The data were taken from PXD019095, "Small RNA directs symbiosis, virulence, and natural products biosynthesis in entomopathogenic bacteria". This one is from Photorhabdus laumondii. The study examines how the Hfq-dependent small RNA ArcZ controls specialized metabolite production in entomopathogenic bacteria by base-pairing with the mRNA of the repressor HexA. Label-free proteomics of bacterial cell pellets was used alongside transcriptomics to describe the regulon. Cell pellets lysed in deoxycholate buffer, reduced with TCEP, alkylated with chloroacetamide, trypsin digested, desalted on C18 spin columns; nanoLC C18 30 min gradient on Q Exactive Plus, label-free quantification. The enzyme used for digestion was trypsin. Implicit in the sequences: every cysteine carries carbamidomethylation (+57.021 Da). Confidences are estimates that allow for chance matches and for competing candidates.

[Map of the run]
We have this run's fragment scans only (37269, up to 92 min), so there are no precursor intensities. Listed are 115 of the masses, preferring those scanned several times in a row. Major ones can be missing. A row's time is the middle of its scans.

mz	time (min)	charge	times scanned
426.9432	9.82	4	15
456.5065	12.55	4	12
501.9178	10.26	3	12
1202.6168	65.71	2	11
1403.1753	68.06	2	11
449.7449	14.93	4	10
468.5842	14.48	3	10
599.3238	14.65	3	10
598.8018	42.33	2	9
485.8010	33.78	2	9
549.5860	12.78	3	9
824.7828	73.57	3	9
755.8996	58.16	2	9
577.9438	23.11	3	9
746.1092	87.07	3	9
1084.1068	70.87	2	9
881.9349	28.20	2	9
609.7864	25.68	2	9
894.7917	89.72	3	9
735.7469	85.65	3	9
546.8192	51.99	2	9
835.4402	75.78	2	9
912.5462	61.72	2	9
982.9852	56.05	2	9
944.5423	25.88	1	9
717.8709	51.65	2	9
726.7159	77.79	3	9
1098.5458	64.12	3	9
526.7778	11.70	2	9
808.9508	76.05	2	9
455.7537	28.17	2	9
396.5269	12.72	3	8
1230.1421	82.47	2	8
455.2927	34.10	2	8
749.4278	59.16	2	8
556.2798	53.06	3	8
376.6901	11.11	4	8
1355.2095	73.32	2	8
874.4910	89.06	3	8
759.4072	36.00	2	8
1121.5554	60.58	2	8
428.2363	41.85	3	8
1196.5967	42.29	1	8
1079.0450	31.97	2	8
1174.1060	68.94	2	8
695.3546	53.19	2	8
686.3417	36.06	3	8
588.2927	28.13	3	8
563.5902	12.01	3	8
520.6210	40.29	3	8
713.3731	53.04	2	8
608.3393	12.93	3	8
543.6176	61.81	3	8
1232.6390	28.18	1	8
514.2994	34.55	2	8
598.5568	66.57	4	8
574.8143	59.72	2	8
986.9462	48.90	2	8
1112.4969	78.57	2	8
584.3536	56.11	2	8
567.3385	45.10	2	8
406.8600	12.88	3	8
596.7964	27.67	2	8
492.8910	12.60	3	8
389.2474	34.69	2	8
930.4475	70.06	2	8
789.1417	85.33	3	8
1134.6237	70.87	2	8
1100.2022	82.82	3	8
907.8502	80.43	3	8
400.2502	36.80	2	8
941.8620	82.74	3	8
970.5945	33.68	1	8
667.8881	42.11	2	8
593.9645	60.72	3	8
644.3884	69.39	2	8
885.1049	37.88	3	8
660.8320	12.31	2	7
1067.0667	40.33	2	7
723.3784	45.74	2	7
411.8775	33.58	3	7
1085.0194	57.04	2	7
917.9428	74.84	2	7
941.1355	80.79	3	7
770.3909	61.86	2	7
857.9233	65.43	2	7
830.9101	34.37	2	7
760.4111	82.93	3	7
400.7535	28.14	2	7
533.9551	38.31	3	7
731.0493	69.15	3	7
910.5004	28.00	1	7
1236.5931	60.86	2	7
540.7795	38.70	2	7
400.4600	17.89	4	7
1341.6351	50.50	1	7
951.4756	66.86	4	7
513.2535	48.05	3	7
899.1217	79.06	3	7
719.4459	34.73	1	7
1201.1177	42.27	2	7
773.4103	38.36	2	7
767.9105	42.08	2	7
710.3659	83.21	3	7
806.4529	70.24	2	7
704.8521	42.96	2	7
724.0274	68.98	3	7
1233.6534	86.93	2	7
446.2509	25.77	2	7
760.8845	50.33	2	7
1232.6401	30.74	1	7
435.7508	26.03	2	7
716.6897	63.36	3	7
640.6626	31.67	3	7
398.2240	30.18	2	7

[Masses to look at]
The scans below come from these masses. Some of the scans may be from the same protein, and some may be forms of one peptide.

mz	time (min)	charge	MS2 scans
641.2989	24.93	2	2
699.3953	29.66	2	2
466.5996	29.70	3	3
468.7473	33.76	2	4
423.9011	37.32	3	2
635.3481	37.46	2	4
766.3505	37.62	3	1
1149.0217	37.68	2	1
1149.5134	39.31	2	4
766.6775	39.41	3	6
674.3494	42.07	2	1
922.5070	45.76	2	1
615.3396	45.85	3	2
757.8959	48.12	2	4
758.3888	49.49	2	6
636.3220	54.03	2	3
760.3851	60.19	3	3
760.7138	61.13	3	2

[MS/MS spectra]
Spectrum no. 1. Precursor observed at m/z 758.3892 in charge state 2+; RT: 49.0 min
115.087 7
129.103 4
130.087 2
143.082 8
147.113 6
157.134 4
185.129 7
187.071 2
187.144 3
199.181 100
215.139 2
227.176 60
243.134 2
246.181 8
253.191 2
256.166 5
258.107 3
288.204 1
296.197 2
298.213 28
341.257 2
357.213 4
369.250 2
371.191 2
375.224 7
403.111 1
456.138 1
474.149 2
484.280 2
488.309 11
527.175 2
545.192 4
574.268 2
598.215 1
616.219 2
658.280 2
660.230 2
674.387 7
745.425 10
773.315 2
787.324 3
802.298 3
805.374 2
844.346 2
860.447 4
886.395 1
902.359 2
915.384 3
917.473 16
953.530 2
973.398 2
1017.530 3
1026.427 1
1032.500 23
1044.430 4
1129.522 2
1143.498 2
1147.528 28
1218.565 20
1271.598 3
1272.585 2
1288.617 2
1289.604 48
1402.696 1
Ions assigned: y1 at 147.113, y2 at 246.181, y3 at 375.224, y4 at 488.309, y5 at 674.387, y6 at 745.425, y7 at 860.447, y8 at 917.473, y9 at 1032.500, y10 at 1147.528, y10^2+ at 574.268, y11 at 1218.565, y12 at 1289.604, y13 at 1402.696, b2 at 227.176, b3 at 298.213, b4 at 369.250, b5 at 484.280, y1-H2O at 129.103, y1-NH3 at 130.087, y3-H2O at 357.213, y10-H2O at 1129.522, y12-H2O at 1271.598, y12-NH3 at 1272.585, a2 at 199.181, a4 at 341.257, int. AA-CO at 115.087, int. AA at 143.082, int. IA-CO at 157.134, int. IA at 185.129, int. AD at 187.071, int. LE-CO at 215.139, int. LE at 243.134, int. IAA at 256.166, int. AAD at 258.107, int. IAAD at 371.191, int. DN[Deamidated]GD at 403.111
Likeliest peptide: IIAADN[Deamidated]GDAWLEVK (confidence 99%)
Protein: Chaperone protein DnaK (dnaK, Q7N8Y4)

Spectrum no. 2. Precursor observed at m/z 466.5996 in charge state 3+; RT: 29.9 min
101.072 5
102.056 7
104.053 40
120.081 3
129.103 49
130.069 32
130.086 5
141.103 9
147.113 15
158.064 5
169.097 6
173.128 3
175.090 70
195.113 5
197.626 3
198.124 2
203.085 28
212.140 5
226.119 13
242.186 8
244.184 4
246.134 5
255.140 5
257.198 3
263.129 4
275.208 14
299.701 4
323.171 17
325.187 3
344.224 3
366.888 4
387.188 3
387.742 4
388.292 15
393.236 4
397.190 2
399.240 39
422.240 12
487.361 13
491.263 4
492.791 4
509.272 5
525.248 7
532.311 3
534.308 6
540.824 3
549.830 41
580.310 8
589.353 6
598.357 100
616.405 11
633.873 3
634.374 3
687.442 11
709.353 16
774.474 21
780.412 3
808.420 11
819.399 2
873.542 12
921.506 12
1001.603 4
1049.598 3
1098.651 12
Ions assigned: y1 at 147.113, y2 at 275.208, y3 at 388.292, y4 at 487.361, y4^2+ at 244.184, y5 at 616.405, y6 at 687.442, y6^2+ at 344.224, y7 at 774.474, y7^2+ at 387.742, y8 at 873.542, y9 at 1001.603, y10 at 1098.651, y10^2+ at 549.830, y10^3+ at 366.888, y11^2+ at 598.357, y11^3+ at 399.240, y12^2+ at 633.873, b2 at 203.085, b4 at 397.190, b5 at 525.248, y1-H2O at 129.103, y1-NH3 at 130.086, y2-H2O at 257.198, y5-H2O^2+ at 299.701, y9-NH3^2+ at 492.791, y10-H2O^2+ at 540.824, y11-H2O^2+ at 589.353, a2 at 175.090, int. AP-CO at 141.103, int. AP at 169.097, int. PP at 195.113, int. PQ-CO at 198.124, int. PQ at 226.119, int. LK at 242.186, int. PPQ at 323.171, int. PQV at 325.187, int. VSAE at 387.188, int. PPQV at 422.240, int. PPQVS at 509.272, int. PPQVSA at 580.310, Imm-Q at 101.072, Imm-E at 102.056, Imm-M at 104.053, y12^2+ M+1 at 634.374
Likeliest peptide: MAPPQVSAEVLKK (confidence 99%)
Protein: Chaperone protein DnaK (dnaK, Q7N8Y4)

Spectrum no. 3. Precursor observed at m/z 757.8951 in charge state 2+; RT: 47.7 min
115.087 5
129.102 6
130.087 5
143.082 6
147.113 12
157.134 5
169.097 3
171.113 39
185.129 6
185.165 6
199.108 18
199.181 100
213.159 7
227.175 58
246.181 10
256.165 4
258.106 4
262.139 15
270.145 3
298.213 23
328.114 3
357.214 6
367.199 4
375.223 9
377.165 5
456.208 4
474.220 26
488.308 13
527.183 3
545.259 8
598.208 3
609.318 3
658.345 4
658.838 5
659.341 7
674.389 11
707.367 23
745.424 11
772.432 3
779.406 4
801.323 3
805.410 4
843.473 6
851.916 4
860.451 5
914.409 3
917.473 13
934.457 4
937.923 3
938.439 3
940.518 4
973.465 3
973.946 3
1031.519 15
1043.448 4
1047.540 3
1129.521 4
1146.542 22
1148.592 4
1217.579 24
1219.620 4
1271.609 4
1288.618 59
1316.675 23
Compared with scan 1, this peptide measures about 0.99 Da lighter. The peaks in common include scan 1's y1, y2, y3, y4, y5, y6, y7 and y8. Moved by the same mass: that scan's y9 to 1031.519, y10 to 1146.542, y11 to 1217.579, y12 to 1288.618.
Ions assigned: y1 at 147.113, y2 at 246.181, y3 at 375.223, y4 at 488.308, y5 at 674.389, y6 at 745.424, y7 at 860.451, y8 at 917.473, y9 at 1031.519, y10 at 1146.542, y11 at 1217.579, y12 at 1288.618, b2 at 227.175, b3 at 298.213, y1-H2O at 129.102, y1-NH3 at 130.087, y3-H2O at 357.214, y10-NH3 at 1129.521, a2 at 199.181, int. AA-CO at 115.087, int. AA at 143.082, int. IA-CO at 157.134, int. IA at 185.129, int. IAA at 256.165, int. AAD at 258.106
Likeliest peptide: IIAADNGDAWLEVK (confidence 99%)
Protein: Chaperone protein DnaK (dnaK, Q7N8Y4)

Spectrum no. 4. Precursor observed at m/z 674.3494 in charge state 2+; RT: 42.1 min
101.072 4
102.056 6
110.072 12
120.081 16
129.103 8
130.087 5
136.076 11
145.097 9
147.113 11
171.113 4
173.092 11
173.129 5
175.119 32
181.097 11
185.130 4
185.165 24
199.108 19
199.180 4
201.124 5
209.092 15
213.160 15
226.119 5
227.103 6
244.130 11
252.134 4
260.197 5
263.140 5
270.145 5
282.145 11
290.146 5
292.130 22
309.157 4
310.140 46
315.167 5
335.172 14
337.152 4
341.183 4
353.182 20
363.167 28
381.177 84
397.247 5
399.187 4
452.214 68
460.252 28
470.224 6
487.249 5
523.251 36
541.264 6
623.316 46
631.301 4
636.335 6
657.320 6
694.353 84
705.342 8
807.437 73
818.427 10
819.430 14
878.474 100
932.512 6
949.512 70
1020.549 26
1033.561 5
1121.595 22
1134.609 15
Ions assigned: y1 at 175.119, y2 at 290.146, y4 at 460.252, y5 at 623.316, y6 at 694.353, y7 at 807.437, y8 at 878.474, y9 at 949.512, y10 at 1020.549, y11 at 1121.595, b2 at 227.103, b4 at 399.187, b5 at 470.224, b6 at 541.264, b2-H2O at 209.092, b3-H2O at 310.140, b4-H2O at 381.177, b5-H2O at 452.214, b6-H2O at 523.251, b7-H2O at 636.335, a1 at 102.056, a2 at 199.108, int. TA-CO at 145.097, int. GL at 171.113, int. TA at 173.092, int. AL at 185.130, int. TAA-H2O at 226.119, int. TAA at 244.130, int. PTA-H2O at 252.134, int. PTA at 270.145, int. AYG at 292.130, int. TAAA at 315.167, int. PTAA at 341.183, Imm-Y at 136.076
Likeliest peptide: EPTAAALAYGLDR (confidence 99%)
Protein: Chaperone protein DnaK (dnaK, Q7N8Y4)

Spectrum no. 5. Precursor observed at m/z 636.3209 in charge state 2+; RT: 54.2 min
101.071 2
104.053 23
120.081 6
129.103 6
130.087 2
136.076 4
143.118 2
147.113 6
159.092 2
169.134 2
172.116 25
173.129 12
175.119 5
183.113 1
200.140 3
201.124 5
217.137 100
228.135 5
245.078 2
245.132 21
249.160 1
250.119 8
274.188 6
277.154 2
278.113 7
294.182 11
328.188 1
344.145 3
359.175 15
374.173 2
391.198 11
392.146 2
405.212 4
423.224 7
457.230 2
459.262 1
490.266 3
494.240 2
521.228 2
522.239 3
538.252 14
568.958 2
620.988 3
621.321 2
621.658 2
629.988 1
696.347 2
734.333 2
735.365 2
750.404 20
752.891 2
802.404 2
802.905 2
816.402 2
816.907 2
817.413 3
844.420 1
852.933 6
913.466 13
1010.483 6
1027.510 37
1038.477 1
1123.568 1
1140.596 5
Ions assigned: y1 at 147.113, y2 at 294.182, y3 at 423.224, y4 at 538.252, y6 at 750.404, y7 at 913.466, y8 at 1027.510, y9 at 1140.596, b2 at 245.132, b3 at 359.175, b4 at 522.239, y1-H2O at 129.103, y1-NH3 at 130.087, y2-NH3 at 277.154, y3-H2O at 405.212, y4-NH3 at 521.228, y8-NH3 at 1010.483, y9-NH3 at 1123.568, a2 at 217.137, a4 at 494.240, int. IN-CO at 200.140, int. IN at 228.135, int. DE at 245.078, int. NY-CO at 250.119, int. NY at 278.113, int. LVD at 328.188, int. VDE at 344.145, int. INY at 391.198, int. DEF at 392.146, int. LVDE at 457.230, int. NYLV at 490.266, Imm-M at 104.053, Imm-F at 120.081, Imm-Y at 136.076
Likeliest peptide: MINYLVDEFK (confidence 99%)
Protein: Chaperone protein DnaK (dnaK, Q7N8Y4)

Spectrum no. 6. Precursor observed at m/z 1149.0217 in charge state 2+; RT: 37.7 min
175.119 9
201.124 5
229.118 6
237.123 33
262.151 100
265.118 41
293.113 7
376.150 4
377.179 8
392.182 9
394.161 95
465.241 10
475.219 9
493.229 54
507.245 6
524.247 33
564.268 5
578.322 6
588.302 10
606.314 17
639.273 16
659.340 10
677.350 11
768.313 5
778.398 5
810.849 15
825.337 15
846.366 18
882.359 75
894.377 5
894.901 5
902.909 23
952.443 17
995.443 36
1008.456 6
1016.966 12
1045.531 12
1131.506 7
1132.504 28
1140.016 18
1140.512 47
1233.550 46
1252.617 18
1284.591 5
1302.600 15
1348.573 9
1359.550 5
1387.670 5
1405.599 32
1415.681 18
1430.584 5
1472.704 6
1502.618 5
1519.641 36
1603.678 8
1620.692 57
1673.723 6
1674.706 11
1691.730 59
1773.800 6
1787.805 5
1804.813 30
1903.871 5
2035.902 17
Ions assigned: y1 at 175.119, y2 at 262.151, y3 at 377.179, y4 at 524.247, y5 at 639.273, y6 at 768.313, y7 at 825.337, y8 at 882.359, y9 at 995.443, y10 at 1132.504, y11 at 1233.550, y12 at 1348.573, y13 at 1405.599, y14 at 1519.641, y15 at 1620.692, y15^2+ at 810.849, y16 at 1691.730, y16^2+ at 846.366, y17 at 1804.813, y17^2+ at 902.909, y18 at 1903.871, y18^2+ at 952.443, y19^2+ at 1016.966, b2 at 265.118, b3 at 394.161, b4 at 493.229, b5 at 606.314, b6 at 677.350, b7 at 778.398, b12 at 1302.600, b13 at 1415.681, b14 at 1472.704, b17 at 1773.800, b19 at 2035.902, y14-NH3 at 1502.618, y16-H2O at 1673.723, y16-NH3 at 1674.706, y19-NH3^2+ at 1008.456, b3-H2O at 376.150, b4-H2O at 475.219, b5-H2O at 588.302, b6-H2O at 659.340, b12-H2O at 1284.591, a2 at 237.123, a4 at 465.241, a5 at 578.322, a13 at 1387.670, p-H2O^2+ at 1140.016, p-NH3^2+ at 1140.512, int. EV-CO at 201.124, int. EV at 229.118, int. YE at 293.113, int. YEV at 392.182
Likeliest peptide: TYEVLATNGDTHLGGEDFDSR (confidence 99%)
Protein: Chaperone protein DnaK (dnaK, Q7N8Y4)

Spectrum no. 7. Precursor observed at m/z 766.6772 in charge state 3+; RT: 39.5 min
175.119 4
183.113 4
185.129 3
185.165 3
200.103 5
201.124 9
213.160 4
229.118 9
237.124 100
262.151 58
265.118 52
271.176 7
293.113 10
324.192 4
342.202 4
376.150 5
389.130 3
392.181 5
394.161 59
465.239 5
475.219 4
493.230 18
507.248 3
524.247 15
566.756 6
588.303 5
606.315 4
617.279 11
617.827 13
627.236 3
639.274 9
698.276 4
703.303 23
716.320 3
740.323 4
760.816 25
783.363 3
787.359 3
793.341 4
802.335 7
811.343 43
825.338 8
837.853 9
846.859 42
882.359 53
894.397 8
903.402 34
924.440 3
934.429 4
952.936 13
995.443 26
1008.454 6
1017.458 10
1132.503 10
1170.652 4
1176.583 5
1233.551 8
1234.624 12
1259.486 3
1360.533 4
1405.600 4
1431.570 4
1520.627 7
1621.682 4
Compared with scan 6, the neutral mass is about 0.98 Da heavier. The peaks in common include that scan's y4, y5, y7, y8, y9, y10, y11 and y13. Shifted by that mass, divided by the ion's charge: scan 6's y14 to 1520.627, y15 to 1621.682, y15^2+ to 811.343, y16^2+ to 846.859, y17^2+ to 903.402.
Ions assigned: y1 at 175.119, y2 at 262.151, y4 at 524.247, y5 at 639.274, y7 at 825.338, y8 at 882.359, y9 at 995.443, y10 at 1132.503, y10^2+ at 566.756, y11 at 1233.551, y11^2+ at 617.279, y13 at 1405.600, y13^2+ at 703.303, y14 at 1520.627, y14^2+ at 760.816, y15 at 1621.682, y15^2+ at 811.343, y16^2+ at 846.859, y17^2+ at 903.402, y18^2+ at 952.936, y19^2+ at 1017.458, b2 at 265.118, b3 at 394.161, b4 at 493.230, b5 at 606.315, y15-H2O^2+ at 802.335, y16-H2O^2+ at 837.853, y17-H2O^2+ at 894.397, y19-H2O^2+ at 1008.454, b3-H2O at 376.150, b4-H2O at 475.219, b5-H2O at 588.303, a2 at 237.124, a4 at 465.239, int. LA at 185.129, int. VL-CO at 185.165, int. EV-CO at 201.124, int. VL at 213.160, int. EV at 229.118, int. YE at 293.113, int. EVL-H2O at 324.192, int. EVL at 342.202, int. TN[Deamidated]GD at 389.130, int. YEV at 392.181
Likeliest peptide: TYEVLATN[Deamidated]GDTHLGGEDFDSR (confidence 99%)
Protein: Chaperone protein DnaK (dnaK, Q7N8Y4)

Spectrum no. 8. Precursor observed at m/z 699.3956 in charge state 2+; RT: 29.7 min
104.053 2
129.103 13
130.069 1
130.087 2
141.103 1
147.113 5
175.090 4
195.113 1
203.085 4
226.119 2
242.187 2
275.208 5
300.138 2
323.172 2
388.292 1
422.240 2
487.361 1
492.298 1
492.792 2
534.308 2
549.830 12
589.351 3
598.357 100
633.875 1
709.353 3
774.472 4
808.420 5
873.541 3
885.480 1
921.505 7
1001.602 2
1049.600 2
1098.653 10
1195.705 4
Same neutral mass as scan 2, in a different charge state and at about the same time. Recurring here: scan 2's y4, y7, y8, y9, y10, y10^2+, y11^2+ and y12^2+.
Ions assigned: y1 at 147.113, y2 at 275.208, y3 at 388.292, y4 at 487.361, y7 at 774.472, y8 at 873.541, y9 at 1001.602, y10 at 1098.653, y10^2+ at 549.830, y11 at 1195.705, y11^2+ at 598.357, y12^2+ at 633.875, b2 at 203.085, b3 at 300.138, y1-H2O at 129.103, y1-NH3 at 130.087, y9-H2O^2+ at 492.298, y9-NH3^2+ at 492.792, y11-H2O^2+ at 589.351, a2 at 175.090, int. PP at 195.113, int. PQ at 226.119, int. LK at 242.187, int. PPQ at 323.172, int. PPQV at 422.240, Imm-M at 104.053
Likeliest peptide: MAPPQVSAEVLKK (confidence 99%)
Protein: Chaperone protein DnaK (dnaK, Q7N8Y4)

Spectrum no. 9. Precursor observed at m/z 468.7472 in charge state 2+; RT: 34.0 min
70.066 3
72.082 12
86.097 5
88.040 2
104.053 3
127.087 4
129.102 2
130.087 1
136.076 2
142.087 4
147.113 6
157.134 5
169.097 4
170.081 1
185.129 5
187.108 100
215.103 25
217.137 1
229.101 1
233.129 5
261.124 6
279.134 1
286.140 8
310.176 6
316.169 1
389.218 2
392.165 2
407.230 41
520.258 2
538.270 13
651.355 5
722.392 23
Ions assigned: y1 at 147.113, y2 at 310.176, y3 at 407.230, y4 at 538.270, y5 at 651.355, y6 at 722.392, b2 at 215.103, b3 at 286.140, y1-H2O at 129.102, y1-NH3 at 130.087, y3-H2O at 389.218, y4-H2O at 520.258, y4-NH3^2+ at 261.124, a1 at 88.040, a2 at 187.108, int. AI-CO at 157.134, int. AI at 185.129, int. MP at 229.101, int. AIM at 316.169, int. MPY at 392.165, Imm-P at 70.066, Imm-V at 72.082, Imm-L/I at 86.097, Imm-M at 104.053, Imm-Y at 136.076
Likeliest peptide: DVAIMPYK (confidence 99%)
Protein: Chaperone protein DnaK (dnaK, Q7N8Y4)

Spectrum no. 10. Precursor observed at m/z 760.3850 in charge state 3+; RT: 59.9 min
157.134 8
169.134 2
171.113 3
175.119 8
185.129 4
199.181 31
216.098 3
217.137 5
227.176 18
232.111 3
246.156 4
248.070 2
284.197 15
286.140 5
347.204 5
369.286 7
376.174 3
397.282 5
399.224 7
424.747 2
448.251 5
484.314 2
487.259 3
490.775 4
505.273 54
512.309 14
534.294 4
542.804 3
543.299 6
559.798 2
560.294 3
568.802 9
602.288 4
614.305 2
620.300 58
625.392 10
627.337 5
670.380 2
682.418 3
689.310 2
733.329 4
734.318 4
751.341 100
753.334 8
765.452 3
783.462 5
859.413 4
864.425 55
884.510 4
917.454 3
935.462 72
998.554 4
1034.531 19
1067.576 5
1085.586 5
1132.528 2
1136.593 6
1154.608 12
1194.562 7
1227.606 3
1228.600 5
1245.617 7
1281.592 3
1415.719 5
Ions assigned: y1 at 175.119, y2 at 246.156, y3 at 347.204, y4 at 448.251, y5 at 505.273, y6 at 620.300, y7 at 751.341, y7^2+ at 376.174, y8 at 864.425, y9 at 935.462, y10 at 1034.531, y11 at 1194.562, y12 at 1281.592, b2 at 227.176, b3 at 284.197, b4 at 397.282, b5 at 512.309, b6 at 625.392, b7 at 682.418, b8 at 783.462, b9 at 884.510, b10 at 998.554, b11 at 1085.586, b12 at 1245.617, b14 at 1415.719, y5-H2O at 487.259, y6-H2O at 602.288, y7-H2O at 733.329, y7-NH3 at 734.318, y9-H2O at 917.454, y13-H2O^2+ at 689.310, b8-H2O at 765.452, b11-H2O at 1067.576, b12-H2O at 1227.606, b12-NH3 at 1228.600, a2 at 199.181, a4 at 369.286, a5 at 484.314, int. AI-CO at 157.134, int. IG at 171.113, int. AI at 185.129, int. TN at 216.098, int. SC at 248.070, int. GID at 286.140, int. IGID at 399.224
Likeliest peptide: IIGIDLGTTNSCVAIMDGTTAR (confidence 99%)
Protein: Chaperone protein DnaK (dnaK, Q7N8Y4)

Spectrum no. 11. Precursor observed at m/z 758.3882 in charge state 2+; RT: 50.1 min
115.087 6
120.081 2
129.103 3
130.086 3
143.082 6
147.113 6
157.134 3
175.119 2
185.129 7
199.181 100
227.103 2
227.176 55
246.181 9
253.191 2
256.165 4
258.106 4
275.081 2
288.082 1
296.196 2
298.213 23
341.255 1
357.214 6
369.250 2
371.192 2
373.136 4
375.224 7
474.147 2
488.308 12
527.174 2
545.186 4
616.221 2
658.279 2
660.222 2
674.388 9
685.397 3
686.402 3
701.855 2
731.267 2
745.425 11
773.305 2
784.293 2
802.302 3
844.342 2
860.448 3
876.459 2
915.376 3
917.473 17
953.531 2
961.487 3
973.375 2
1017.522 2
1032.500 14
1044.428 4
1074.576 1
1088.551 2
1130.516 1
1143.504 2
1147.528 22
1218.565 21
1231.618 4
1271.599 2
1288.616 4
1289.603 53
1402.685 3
Same precursor as scan 1. The peaks in common include that scan's y6, y7, y8, y9, y10, y11, y12 and y13.
Ions assigned: y1 at 147.113, y2 at 246.181, y3 at 375.224, y4 at 488.308, y5 at 674.388, y6 at 745.425, y7 at 860.448, y8 at 917.473, y9 at 1032.500, y10 at 1147.528, y11 at 1218.565, y12 at 1289.603, y13 at 1402.685, b2 at 227.176, b3 at 298.213, b4 at 369.250, y1-H2O at 129.103, y1-NH3 at 130.086, y3-H2O at 357.214, y12-H2O at 1271.599, a2 at 199.181, a4 at 341.255, int. AA-CO at 115.087, int. AA at 143.082, int. IA-CO at 157.134, int. IA at 185.129, int. IAA at 256.165, int. AAD at 258.106, int. DN[Deamidated]G at 288.082, int. IAAD at 371.192, int. AADN[Deamidated] at 373.136
Likeliest peptide: IIAADN[Deamidated]GDAWLEVK (confidence 99%)
Protein: Chaperone protein DnaK (dnaK, Q7N8Y4)

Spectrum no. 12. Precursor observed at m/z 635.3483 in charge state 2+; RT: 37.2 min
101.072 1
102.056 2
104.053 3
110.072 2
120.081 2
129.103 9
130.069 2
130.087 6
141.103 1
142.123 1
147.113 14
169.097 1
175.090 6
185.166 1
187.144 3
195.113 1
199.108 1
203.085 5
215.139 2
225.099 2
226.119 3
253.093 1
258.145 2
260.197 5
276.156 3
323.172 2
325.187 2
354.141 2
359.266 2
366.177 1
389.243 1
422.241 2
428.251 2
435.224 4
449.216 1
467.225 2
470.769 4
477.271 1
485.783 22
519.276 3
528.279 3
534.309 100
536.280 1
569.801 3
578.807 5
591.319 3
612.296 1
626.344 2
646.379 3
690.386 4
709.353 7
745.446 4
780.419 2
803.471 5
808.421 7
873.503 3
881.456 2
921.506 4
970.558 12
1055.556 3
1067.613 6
Relative to scan 8, this peptide measures about 128.09 Da lighter. Shared peaks include scan 8's b2 and y1. Moved by the same mass: that scan's y3 to 260.197 (y2 here), y4 to 359.266 (y3 here), y7 to 646.379 (y6 here), y8 to 745.446 (y7 here), y9 to 873.503 (y8 here).
Ions assigned: y1 at 147.113, y2 at 260.197, y3 at 359.266, y6 at 646.379, y7 at 745.446, y8 at 873.503, y9 at 970.558, y9^2+ at 485.783, y10 at 1067.613, y10^2+ at 534.309, b2 at 203.085, y1-H2O at 129.103, y1-NH3 at 130.087, y8-H2O^2+ at 428.251, y9-NH3^2+ at 477.271, a2 at 175.090, p-H2O^2+ at 626.344, int. AP-CO at 141.103, int. AP at 169.097, int. PP at 195.113, int. PQ at 226.119, int. VSA at 258.145, int. PPQ at 323.172, int. PQV at 325.187, int. PPQV at 422.241, int. PQVSAE at 612.296, Imm-Q at 101.072, Imm-E at 102.056, Imm-M at 104.053
Likeliest peptide: MAPPQVSAEVLK (confidence 99%)
Protein: Chaperone protein DnaK (dnaK, Q7N8Y4)

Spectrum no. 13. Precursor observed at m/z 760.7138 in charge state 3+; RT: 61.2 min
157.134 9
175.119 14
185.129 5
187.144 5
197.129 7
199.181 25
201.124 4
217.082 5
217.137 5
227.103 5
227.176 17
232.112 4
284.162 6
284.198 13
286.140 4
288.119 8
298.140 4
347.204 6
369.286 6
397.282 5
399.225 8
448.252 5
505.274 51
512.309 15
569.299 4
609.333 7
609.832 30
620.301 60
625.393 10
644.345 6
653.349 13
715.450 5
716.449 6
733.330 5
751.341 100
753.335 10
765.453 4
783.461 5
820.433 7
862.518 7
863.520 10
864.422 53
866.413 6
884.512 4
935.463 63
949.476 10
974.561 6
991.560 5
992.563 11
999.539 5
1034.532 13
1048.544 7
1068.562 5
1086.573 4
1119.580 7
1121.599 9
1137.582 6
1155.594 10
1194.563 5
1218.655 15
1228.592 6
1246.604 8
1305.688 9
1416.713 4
Relative to scan 10, the neutral mass is about 0.99 Da heavier. Recurring here: that scan's y4, y5, y6, y7, y8, y9, y10 and y11. Moved by the same mass: that scan's b10 to 999.539, b11 to 1086.573, b12 to 1246.604, b14 to 1416.713.
Ions assigned: y1 at 175.119, y3 at 347.204, y4 at 448.252, y5 at 505.274, y6 at 620.301, y7 at 751.341, y8 at 864.422, y9 at 935.463, y10 at 1034.532, y11 at 1194.563, b2 at 227.176, b3 at 284.198, b4 at 397.282, b5 at 512.309, b6 at 625.393, b8 at 783.461, b9 at 884.512, b10 at 999.539, b11 at 1086.573, b12 at 1246.604, b14 at 1416.713, y7-H2O at 733.330, b8-H2O at 765.453, b11-H2O at 1068.562, b12-H2O at 1228.592, a2 at 199.181, a4 at 369.286, int. AI-CO at 157.134, int. AI at 185.129, int. TN[Deamidated] at 217.082, int. GID at 286.140, int. IGID at 399.225
Likeliest peptide: IIGIDLGTTN[Deamidated]SCVAIMDGTTAR (confidence 98%)
Protein: Chaperone protein DnaK (dnaK, Q7N8Y4)

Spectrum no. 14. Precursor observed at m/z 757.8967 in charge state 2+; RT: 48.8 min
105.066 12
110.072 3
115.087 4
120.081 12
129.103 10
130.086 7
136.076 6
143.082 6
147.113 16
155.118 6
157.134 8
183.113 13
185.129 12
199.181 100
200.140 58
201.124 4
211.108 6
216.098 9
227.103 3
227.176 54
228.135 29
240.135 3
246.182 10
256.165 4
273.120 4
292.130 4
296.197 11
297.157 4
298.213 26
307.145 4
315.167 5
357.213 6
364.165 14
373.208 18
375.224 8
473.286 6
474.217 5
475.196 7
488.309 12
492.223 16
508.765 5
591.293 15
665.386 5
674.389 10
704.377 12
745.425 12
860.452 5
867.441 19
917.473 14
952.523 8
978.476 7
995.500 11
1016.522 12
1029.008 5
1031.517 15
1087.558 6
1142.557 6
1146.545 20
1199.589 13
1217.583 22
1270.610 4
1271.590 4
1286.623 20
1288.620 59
The same precursor as scan 3. The peaks in common include that scan's y5, y6, y7, y8, y9, y10, y11 and y12.
Ions assigned: y1 at 147.113, y2 at 246.182, y3 at 375.224, y4 at 488.309, y5 at 674.389, y6 at 745.425, y7 at 860.452, y8 at 917.473, y9 at 1031.517, y10 at 1146.545, y11 at 1217.583, y12 at 1288.620, b2 at 227.176, b3 at 298.213, y1-H2O at 129.103, y1-NH3 at 130.086, y3-H2O at 357.213, y12-H2O at 1270.610, y12-NH3 at 1271.590, a2 at 199.181, int. AA-CO at 115.087, int. AA at 143.082, int. IA-CO at 157.134, int. IA at 185.129, int. IAA at 256.165
Likeliest peptide: IIAADNGDAWLEVK (confidence 99%)
Protein: Chaperone protein DnaK (dnaK, Q7N8Y4)

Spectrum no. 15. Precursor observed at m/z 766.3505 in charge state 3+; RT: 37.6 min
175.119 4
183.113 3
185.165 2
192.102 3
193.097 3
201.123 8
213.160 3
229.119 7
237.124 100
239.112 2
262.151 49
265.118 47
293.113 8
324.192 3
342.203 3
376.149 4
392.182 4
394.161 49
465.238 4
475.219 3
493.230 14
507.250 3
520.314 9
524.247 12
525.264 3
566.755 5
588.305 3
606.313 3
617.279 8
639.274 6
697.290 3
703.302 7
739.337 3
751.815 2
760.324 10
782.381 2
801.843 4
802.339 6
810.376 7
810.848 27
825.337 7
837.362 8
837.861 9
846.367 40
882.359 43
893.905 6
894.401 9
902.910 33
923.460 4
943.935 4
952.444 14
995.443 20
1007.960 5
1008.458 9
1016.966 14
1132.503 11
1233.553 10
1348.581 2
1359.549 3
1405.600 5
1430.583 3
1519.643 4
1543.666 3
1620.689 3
Same neutral mass as scan 6, at another charge and at about the same time. Recurring here: scan 6's y13, y14, y15, y15^2+, y16^2+, y17^2+, y18^2+ and y19^2+.
Ions assigned: y1 at 175.119, y2 at 262.151, y4 at 524.247, y5 at 639.274, y7 at 825.337, y8 at 882.359, y9 at 995.443, y10 at 1132.503, y10^2+ at 566.755, y11 at 1233.553, y11^2+ at 617.279, y12 at 1348.581, y13 at 1405.600, y13^2+ at 703.302, y14 at 1519.643, y14^2+ at 760.324, y15 at 1620.689, y15^2+ at 810.848, y16^2+ at 846.367, y17^2+ at 902.910, y18^2+ at 952.444, y19^2+ at 1016.966, b2 at 265.118, b3 at 394.161, b4 at 493.230, b5 at 606.313, y14-NH3^2+ at 751.815, y15-H2O^2+ at 801.843, y15-NH3^2+ at 802.339, y16-H2O^2+ at 837.362, y16-NH3^2+ at 837.861, y17-H2O^2+ at 893.905, y17-NH3^2+ at 894.401, y18-NH3^2+ at 943.935, y19-H2O^2+ at 1007.960, y19-NH3^2+ at 1008.458, b3-H2O at 376.149, b4-H2O at 475.219, b5-H2O at 588.305, a2 at 237.124, a4 at 465.238, int. VL-CO at 185.165, int. EV-CO at 201.123, int. VL at 213.160, int. EV at 229.119, int. TH at 239.112, int. YE at 293.113, int. EVL-H2O at 324.192, int. EVL at 342.203, int. YEV at 392.182
Likeliest peptide: TYEVLATNGDTHLGGEDFDSR (confidence 99%)
Protein: Chaperone protein DnaK (dnaK, Q7N8Y4)

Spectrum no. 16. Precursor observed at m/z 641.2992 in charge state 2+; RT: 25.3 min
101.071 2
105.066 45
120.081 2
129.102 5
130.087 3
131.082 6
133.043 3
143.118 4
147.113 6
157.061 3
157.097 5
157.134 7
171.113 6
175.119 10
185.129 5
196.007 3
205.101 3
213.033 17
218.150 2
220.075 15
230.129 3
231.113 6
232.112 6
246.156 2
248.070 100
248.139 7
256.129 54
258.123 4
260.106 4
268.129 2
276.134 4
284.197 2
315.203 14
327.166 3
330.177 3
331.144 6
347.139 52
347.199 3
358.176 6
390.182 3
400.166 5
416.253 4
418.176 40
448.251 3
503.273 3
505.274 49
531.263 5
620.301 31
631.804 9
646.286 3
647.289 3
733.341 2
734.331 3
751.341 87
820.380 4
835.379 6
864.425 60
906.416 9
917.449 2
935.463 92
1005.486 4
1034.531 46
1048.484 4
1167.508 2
Against scan 10, the neutral mass is about 997.55 Da lighter. The peaks in common include scan 10's y2, y4, y5, y6, y7, y8, y9 and y10. Shifted by that mass: that scan's b12 to 248.070 (b2 here), b14 to 418.176 (b4 here).
Ions assigned: y1 at 175.119, y2 at 246.156, y4 at 448.251, y5 at 505.274, y6 at 620.301, y7 at 751.341, y8 at 864.425, y9 at 935.463, y10 at 1034.531, b2 at 248.070, b3 at 347.139, b4 at 418.176, b5 at 531.263, y3-NH3 at 330.177, y9-H2O at 917.449, b4-H2O at 400.166, a2 at 220.075, a4 at 390.182, a5 at 503.273, int. VA-CO at 143.118, int. AI-CO at 157.134, int. VA at 171.113, int. AI at 185.129, int. CV-CO at 232.112, int. CV at 260.106, int. VAI at 284.197, int. CVA at 331.144, Imm-C(cam) at 133.043
Likeliest peptide: SCVAIMDGTTAR (confidence 99%)
Protein: Chaperone protein DnaK (dnaK, Q7N8Y4)

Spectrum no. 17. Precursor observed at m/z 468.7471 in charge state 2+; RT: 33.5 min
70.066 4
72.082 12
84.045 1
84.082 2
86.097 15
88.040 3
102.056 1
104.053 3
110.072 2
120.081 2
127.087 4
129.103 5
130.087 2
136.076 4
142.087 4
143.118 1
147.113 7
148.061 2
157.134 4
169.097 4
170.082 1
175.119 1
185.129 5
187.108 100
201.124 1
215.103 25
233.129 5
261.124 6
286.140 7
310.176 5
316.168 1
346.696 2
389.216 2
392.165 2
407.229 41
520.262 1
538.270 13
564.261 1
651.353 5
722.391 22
The same precursor as scan 9. Recurring here: scan 9's b2, b3, y1, y2, y3, y4, y5 and y6.
Ions assigned: y1 at 147.113, y2 at 310.176, y3 at 407.229, y4 at 538.270, y5 at 651.353, y6 at 722.391, b2 at 215.103, b3 at 286.140, y1-H2O at 129.103, y1-NH3 at 130.087, y3-H2O at 389.216, y4-H2O at 520.262, y4-NH3^2+ at 261.124, a1 at 88.040, a2 at 187.108, int. AI-CO at 157.134, int. AI at 185.129, int. AIM at 316.168, int. MPY at 392.165, Imm-P at 70.066, Imm-V at 72.082, Imm-K-NH3 at 84.082, Imm-L/I at 86.097, Imm-M at 104.053, Imm-Y at 136.076
Likeliest peptide: DVAIMPYK (confidence 99%)
Protein: Chaperone protein DnaK (dnaK, Q7N8Y4)

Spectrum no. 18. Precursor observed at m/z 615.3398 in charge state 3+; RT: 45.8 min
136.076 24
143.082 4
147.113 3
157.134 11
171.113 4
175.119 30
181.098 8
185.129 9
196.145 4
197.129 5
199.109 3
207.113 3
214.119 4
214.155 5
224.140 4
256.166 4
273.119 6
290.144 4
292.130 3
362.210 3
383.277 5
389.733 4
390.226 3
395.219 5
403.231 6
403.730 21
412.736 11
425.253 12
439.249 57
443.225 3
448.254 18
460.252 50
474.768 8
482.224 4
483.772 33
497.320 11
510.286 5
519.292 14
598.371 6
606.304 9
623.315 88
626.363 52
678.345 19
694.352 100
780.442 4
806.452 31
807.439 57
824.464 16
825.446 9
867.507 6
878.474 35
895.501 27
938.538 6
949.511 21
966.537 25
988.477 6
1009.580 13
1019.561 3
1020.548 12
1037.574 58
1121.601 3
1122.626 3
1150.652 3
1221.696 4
Compared with scan 4, this peptide measures about 496.31 Da heavier. Recurring here: scan 4's y4, y5, y6, y7, y8, y9, y10 and y11. Moved by the same mass: that scan's b4 to 895.501 (b8 here), b5 to 966.537 (b9 here), b6 to 1037.574 (b10 here).
Ions assigned: y1 at 175.119, y2 at 290.144, y3 at 403.231, y4 at 460.252, y5 at 623.315, y6 at 694.352, y7 at 807.439, y8 at 878.474, y9 at 949.511, y10 at 1020.548, y11 at 1121.601, b3 at 383.277, b4 at 497.320, b5 at 626.363, b6^2+ at 362.210, b7 at 824.464, b7^2+ at 412.736, b8 at 895.501, b8^2+ at 448.254, b9 at 966.537, b9^2+ at 483.772, b10 at 1037.574, b10^2+ at 519.292, b11 at 1150.652, b12 at 1221.696, y2-NH3 at 273.119, y4-NH3 at 443.225, y7-H2O^2+ at 395.219, b7-H2O at 806.452, b7-H2O^2+ at 403.730, b8-H2O^2+ at 439.249, b9-H2O^2+ at 474.768, b10-H2O at 1019.561, b10-H2O^2+ at 510.286, a5 at 598.371, a8 at 867.507, a9 at 938.538, a10 at 1009.580, int. AA at 143.082, int. AL-CO at 157.134, int. GL at 171.113, int. PT-H2O at 181.098, int. AL at 185.129, int. PT at 199.109, int. AAA at 214.119, int. AAL at 256.166, int. AYG at 292.130, Imm-Y at 136.076
Likeliest peptide: RIINEPTAAALAYGLDR (confidence 99%)
Protein: Chaperone protein DnaK (dnaK, Q7N8Y4)

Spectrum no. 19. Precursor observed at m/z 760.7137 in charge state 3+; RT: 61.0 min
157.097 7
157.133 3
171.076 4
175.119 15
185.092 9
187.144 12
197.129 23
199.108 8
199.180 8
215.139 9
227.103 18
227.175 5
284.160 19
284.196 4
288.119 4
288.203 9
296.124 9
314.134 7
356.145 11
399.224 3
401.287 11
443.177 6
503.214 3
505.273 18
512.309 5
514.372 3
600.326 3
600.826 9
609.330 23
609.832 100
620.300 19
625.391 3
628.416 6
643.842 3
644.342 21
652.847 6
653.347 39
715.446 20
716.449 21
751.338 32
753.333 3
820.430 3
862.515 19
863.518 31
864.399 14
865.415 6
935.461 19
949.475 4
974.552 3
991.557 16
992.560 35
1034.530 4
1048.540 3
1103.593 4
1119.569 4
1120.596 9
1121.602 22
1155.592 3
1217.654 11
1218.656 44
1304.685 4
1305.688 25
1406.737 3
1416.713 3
The same precursor as scan 13 and at about the same time. Shared peaks include that scan's b6, b14, y1, y5, y6, y7, y9 and y10.
Ions assigned: y1 at 175.119, y5 at 505.273, y6 at 620.300, y7 at 751.338, y9 at 935.461, y10 at 1034.530, b2 at 227.175, b3 at 284.196, b5 at 512.309, b6 at 625.391, b14 at 1416.713, a2 at 199.180
Likeliest peptide: IIGIDLGTTN[Deamidated]SCVAIMDGTTAR (confidence 90%)
Protein: Chaperone protein DnaK (dnaK, Q7N8Y4)

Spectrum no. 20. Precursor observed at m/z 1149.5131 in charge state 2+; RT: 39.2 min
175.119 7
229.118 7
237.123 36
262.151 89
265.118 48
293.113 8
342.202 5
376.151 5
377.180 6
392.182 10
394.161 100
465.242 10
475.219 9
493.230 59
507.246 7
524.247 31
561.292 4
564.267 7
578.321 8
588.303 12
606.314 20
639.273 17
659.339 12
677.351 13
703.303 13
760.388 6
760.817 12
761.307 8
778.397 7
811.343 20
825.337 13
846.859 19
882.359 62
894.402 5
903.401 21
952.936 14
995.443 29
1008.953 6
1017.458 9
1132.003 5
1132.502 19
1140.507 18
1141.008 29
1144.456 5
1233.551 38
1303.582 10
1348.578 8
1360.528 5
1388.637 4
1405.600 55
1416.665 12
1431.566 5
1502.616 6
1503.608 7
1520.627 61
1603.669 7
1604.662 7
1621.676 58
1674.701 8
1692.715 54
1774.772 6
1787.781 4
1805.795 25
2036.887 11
The same neutral mass as scan 7, in a different charge state and at about the same time. Recurring here: that scan's y14, y14^2+, y15, y15^2+, y16^2+, y17^2+, y18^2+ and y19^2+.
Ions assigned: y1 at 175.119, y2 at 262.151, y3 at 377.180, y4 at 524.247, y5 at 639.273, y7 at 825.337, y8 at 882.359, y9 at 995.443, y10 at 1132.502, y11 at 1233.551, y12 at 1348.578, y13 at 1405.600, y13^2+ at 703.303, y14 at 1520.627, y14^2+ at 760.817, y15 at 1621.676, y15^2+ at 811.343, y16 at 1692.715, y16^2+ at 846.859, y17 at 1805.795, y17^2+ at 903.401, y18^2+ at 952.936, y19^2+ at 1017.458, b2 at 265.118, b3 at 394.161, b4 at 493.230, b5 at 606.314, b6 at 677.351, b7 at 778.397, b12 at 1303.582, b13 at 1416.665, b17 at 1774.772, b19 at 2036.887, y14-H2O at 1502.616, y14-NH3 at 1503.608, y15-H2O at 1603.669, y16-H2O at 1674.701, y17-H2O at 1787.781, y17-H2O^2+ at 894.402, b3-H2O at 376.151, b4-H2O at 475.219, b5-H2O at 588.303, b6-H2O at 659.339, b7-H2O at 760.388, a2 at 237.123, a4 at 465.242, a5 at 578.321, p-H2O^2+ at 1140.507, p-NH3^2+ at 1141.008, int. EV at 229.118, int. YE at 293.113, int. EVL at 342.202, int. YEV at 392.182, y14^2+ M+1 at 761.307, y15-H2O M+1 at 1604.662
Likeliest peptide: TYEVLATN[Deamidated]GDTHLGGEDFDSR (confidence 99%)
Protein: Chaperone protein DnaK (dnaK, Q7N8Y4)

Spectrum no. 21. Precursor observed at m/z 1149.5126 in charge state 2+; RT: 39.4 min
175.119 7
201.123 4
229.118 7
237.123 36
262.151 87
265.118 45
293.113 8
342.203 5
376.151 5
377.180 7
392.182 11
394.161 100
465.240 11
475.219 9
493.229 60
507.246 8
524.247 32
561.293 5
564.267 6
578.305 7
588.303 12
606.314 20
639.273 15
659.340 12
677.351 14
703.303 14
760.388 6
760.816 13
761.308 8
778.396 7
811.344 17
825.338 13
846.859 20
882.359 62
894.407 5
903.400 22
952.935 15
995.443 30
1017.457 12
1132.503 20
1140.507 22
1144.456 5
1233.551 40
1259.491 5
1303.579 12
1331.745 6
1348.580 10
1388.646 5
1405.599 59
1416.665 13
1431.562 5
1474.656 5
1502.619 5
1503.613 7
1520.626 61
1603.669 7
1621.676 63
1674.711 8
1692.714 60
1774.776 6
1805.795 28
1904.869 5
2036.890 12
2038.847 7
The same neutral mass as scan 7, in a different charge state and at about the same time. The peaks in common include that scan's y14, y14^2+, y15, y15^2+, y16^2+, y17^2+, y18^2+ and y19^2+.
Ions assigned: y1 at 175.119, y2 at 262.151, y3 at 377.180, y4 at 524.247, y5 at 639.273, y7 at 825.338, y8 at 882.359, y9 at 995.443, y10 at 1132.503, y11 at 1233.551, y12 at 1348.580, y13 at 1405.599, y13^2+ at 703.303, y14 at 1520.626, y14^2+ at 760.816, y15 at 1621.676, y15^2+ at 811.344, y16 at 1692.714, y16^2+ at 846.859, y17 at 1805.795, y17^2+ at 903.400, y18 at 1904.869, y18^2+ at 952.935, y19^2+ at 1017.457, b2 at 265.118, b3 at 394.161, b4 at 493.229, b5 at 606.314, b6 at 677.351, b7 at 778.396, b12 at 1303.579, b13 at 1416.665, b17 at 1774.776, b19 at 2036.890, y14-H2O at 1502.619, y14-NH3 at 1503.613, y15-H2O at 1603.669, y16-H2O at 1674.711, b3-H2O at 376.151, b4-H2O at 475.219, b5-H2O at 588.303, b6-H2O at 659.340, b7-H2O at 760.388, a2 at 237.123, a4 at 465.240, p-H2O^2+ at 1140.507, int. EV-CO at 201.123, int. EV at 229.118, int. YE at 293.113, int. EVL at 342.203, int. YEV at 392.182, y14^2+ M+1 at 761.308
Likeliest peptide: TYEVLATN[Deamidated]GDTHLGGEDFDSR (confidence 99%)
Protein: Chaperone protein DnaK (dnaK, Q7N8Y4)

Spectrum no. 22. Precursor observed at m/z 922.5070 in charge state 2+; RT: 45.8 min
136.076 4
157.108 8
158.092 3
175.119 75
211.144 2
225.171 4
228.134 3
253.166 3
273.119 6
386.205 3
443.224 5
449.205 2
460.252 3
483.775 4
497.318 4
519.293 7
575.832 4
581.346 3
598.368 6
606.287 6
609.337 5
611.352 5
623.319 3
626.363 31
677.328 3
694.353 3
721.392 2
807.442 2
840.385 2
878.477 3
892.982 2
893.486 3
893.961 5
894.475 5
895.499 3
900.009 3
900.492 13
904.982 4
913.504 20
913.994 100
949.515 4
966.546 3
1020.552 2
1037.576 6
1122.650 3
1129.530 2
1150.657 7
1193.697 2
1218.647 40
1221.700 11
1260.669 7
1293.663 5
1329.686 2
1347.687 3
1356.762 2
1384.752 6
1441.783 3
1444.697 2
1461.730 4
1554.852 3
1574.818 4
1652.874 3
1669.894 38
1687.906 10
The same neutral mass as scan 18, at another charge and at about the same time. Shared peaks include that scan's y1, y4, y5, y6, y7, y8, y9 and y10.
Ions assigned: y1 at 175.119, y4 at 460.252, y5 at 623.319, y6 at 694.353, y7 at 807.442, y8 at 878.477, y9 at 949.515, y10 at 1020.552, y12 at 1218.647, y13 at 1347.687, y14 at 1461.730, y15 at 1574.818, y16 at 1687.906, b4 at 497.318, b5 at 626.363, b8 at 895.499, b9 at 966.546, b9^2+ at 483.775, b10 at 1037.576, b10^2+ at 519.293, b11 at 1150.657, b11^2+ at 575.832, b12 at 1221.700, b12^2+ at 611.352, b13 at 1384.752, b14 at 1441.783, b14^2+ at 721.392, b15 at 1554.852, b16 at 1669.894, y1-H2O at 157.108, y1-NH3 at 158.092, y2-NH3 at 273.119, y3-NH3 at 386.205, y4-NH3 at 443.224, y5-NH3 at 606.287, y6-NH3 at 677.328, y13-H2O at 1329.686, y14-NH3 at 1444.697, b2-NH3 at 253.166, b5-NH3 at 609.337, b16-NH3 at 1652.874, a5 at 598.368, a11 at 1122.650, a12 at 1193.697, a13 at 1356.762, p-H2O^2+ at 913.504, p-NH3^2+ at 913.994, int. IN at 228.134, int. YGLD at 449.205, Imm-Y at 136.076
Likeliest peptide: RIINEPTAAALAYGLDR (confidence 99%)
Protein: Chaperone protein DnaK (dnaK, Q7N8Y4)

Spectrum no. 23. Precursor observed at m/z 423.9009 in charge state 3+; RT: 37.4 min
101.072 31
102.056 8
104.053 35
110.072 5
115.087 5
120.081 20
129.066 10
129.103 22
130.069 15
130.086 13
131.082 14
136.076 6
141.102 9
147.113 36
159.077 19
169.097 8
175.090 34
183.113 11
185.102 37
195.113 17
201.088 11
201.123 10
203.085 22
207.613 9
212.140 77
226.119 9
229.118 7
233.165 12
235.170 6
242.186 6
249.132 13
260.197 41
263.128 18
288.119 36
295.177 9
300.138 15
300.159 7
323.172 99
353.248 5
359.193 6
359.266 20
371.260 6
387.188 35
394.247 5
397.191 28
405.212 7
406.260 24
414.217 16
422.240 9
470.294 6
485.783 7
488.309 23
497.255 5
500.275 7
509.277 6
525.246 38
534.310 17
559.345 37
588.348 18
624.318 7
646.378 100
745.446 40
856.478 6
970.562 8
The same neutral mass as scan 12, in a different charge state and at about the same time. The peaks in common include scan 12's y1, y2, y3, y6, y7, y9, y9^2+ and y10^2+.
Ions assigned: y1 at 147.113, y2 at 260.197, y3 at 359.266, y4 at 488.309, y5 at 559.345, y6 at 646.378, y7 at 745.446, y9 at 970.562, y9^2+ at 485.783, y10^2+ at 534.310, b2 at 203.085, b3 at 300.138, b4 at 397.191, b5 at 525.246, b6 at 624.318, y1-H2O at 129.103, y1-NH3 at 130.086, y2-H2O at 242.186, y4-H2O at 470.294, y8-NH3 at 856.478, a2 at 175.090, a5 at 497.255, int. SA-CO at 131.082, int. AP-CO at 141.102, int. SA at 159.077, int. AP at 169.097, int. PP at 195.113, int. AE at 201.088, int. EV-CO at 201.123, int. PQ at 226.119, int. EV at 229.118, int. SAE at 288.119, int. AEV at 300.159, int. PPQ at 323.172, int. VSAE at 387.188, int. PPQV at 422.240, int. PPQVS at 509.277, Imm-Q at 101.072, Imm-E at 102.056, Imm-M at 104.053
Likeliest peptide: MAPPQVSAEVLK (confidence 99%)
Protein: Chaperone protein DnaK (dnaK, Q7N8Y4)

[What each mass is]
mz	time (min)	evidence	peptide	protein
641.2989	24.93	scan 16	SCVAIMDGTTAR	dnaK
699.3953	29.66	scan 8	MAPPQVSAEVLKK	dnaK
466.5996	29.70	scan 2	MAPPQVSAEVLKK	dnaK
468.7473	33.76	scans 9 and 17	DVAIMPYK	dnaK
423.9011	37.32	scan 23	MAPPQVSAEVLK	dnaK
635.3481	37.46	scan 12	MAPPQVSAEVLK	dnaK
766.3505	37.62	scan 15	TYEVLATNGDTHLGGEDFDSR	dnaK
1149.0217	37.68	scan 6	TYEVLATNGDTHLGGEDFDSR	dnaK
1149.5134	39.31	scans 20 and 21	TYEVLATN[Deamidated]GDTHLGGEDFDSR	dnaK
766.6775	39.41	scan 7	TYEVLATN[Deamidated]GDTHLGGEDFDSR	dnaK
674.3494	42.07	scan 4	EPTAAALAYGLDR	dnaK
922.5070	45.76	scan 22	RIINEPTAAALAYGLDR	dnaK
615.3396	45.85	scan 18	RIINEPTAAALAYGLDR	dnaK
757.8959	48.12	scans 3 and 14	IIAADNGDAWLEVK	dnaK
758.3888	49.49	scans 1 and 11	IIAADN[Deamidated]GDAWLEVK	dnaK
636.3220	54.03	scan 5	MINYLVDEFK	dnaK
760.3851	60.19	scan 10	IIGIDLGTTNSCVAIMDGTTAR	dnaK
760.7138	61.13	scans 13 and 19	IIGIDLGTTN[Deamidated]SCVAIMDGTTAR	dnaK

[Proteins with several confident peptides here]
- Scans 1, 2, 3, 4, 5, 6, 7, 8, 9, 10, 11, 12, 13, 14, 15, 16, 17, 18, 19, 20, 21, 22 and 23: 10 peptides of Chaperone protein DnaK (dnaK, Q7N8Y4). These scans cover residues 4-25, 85-106, 110-122, 167-183 and 215-245 of its 636 residues.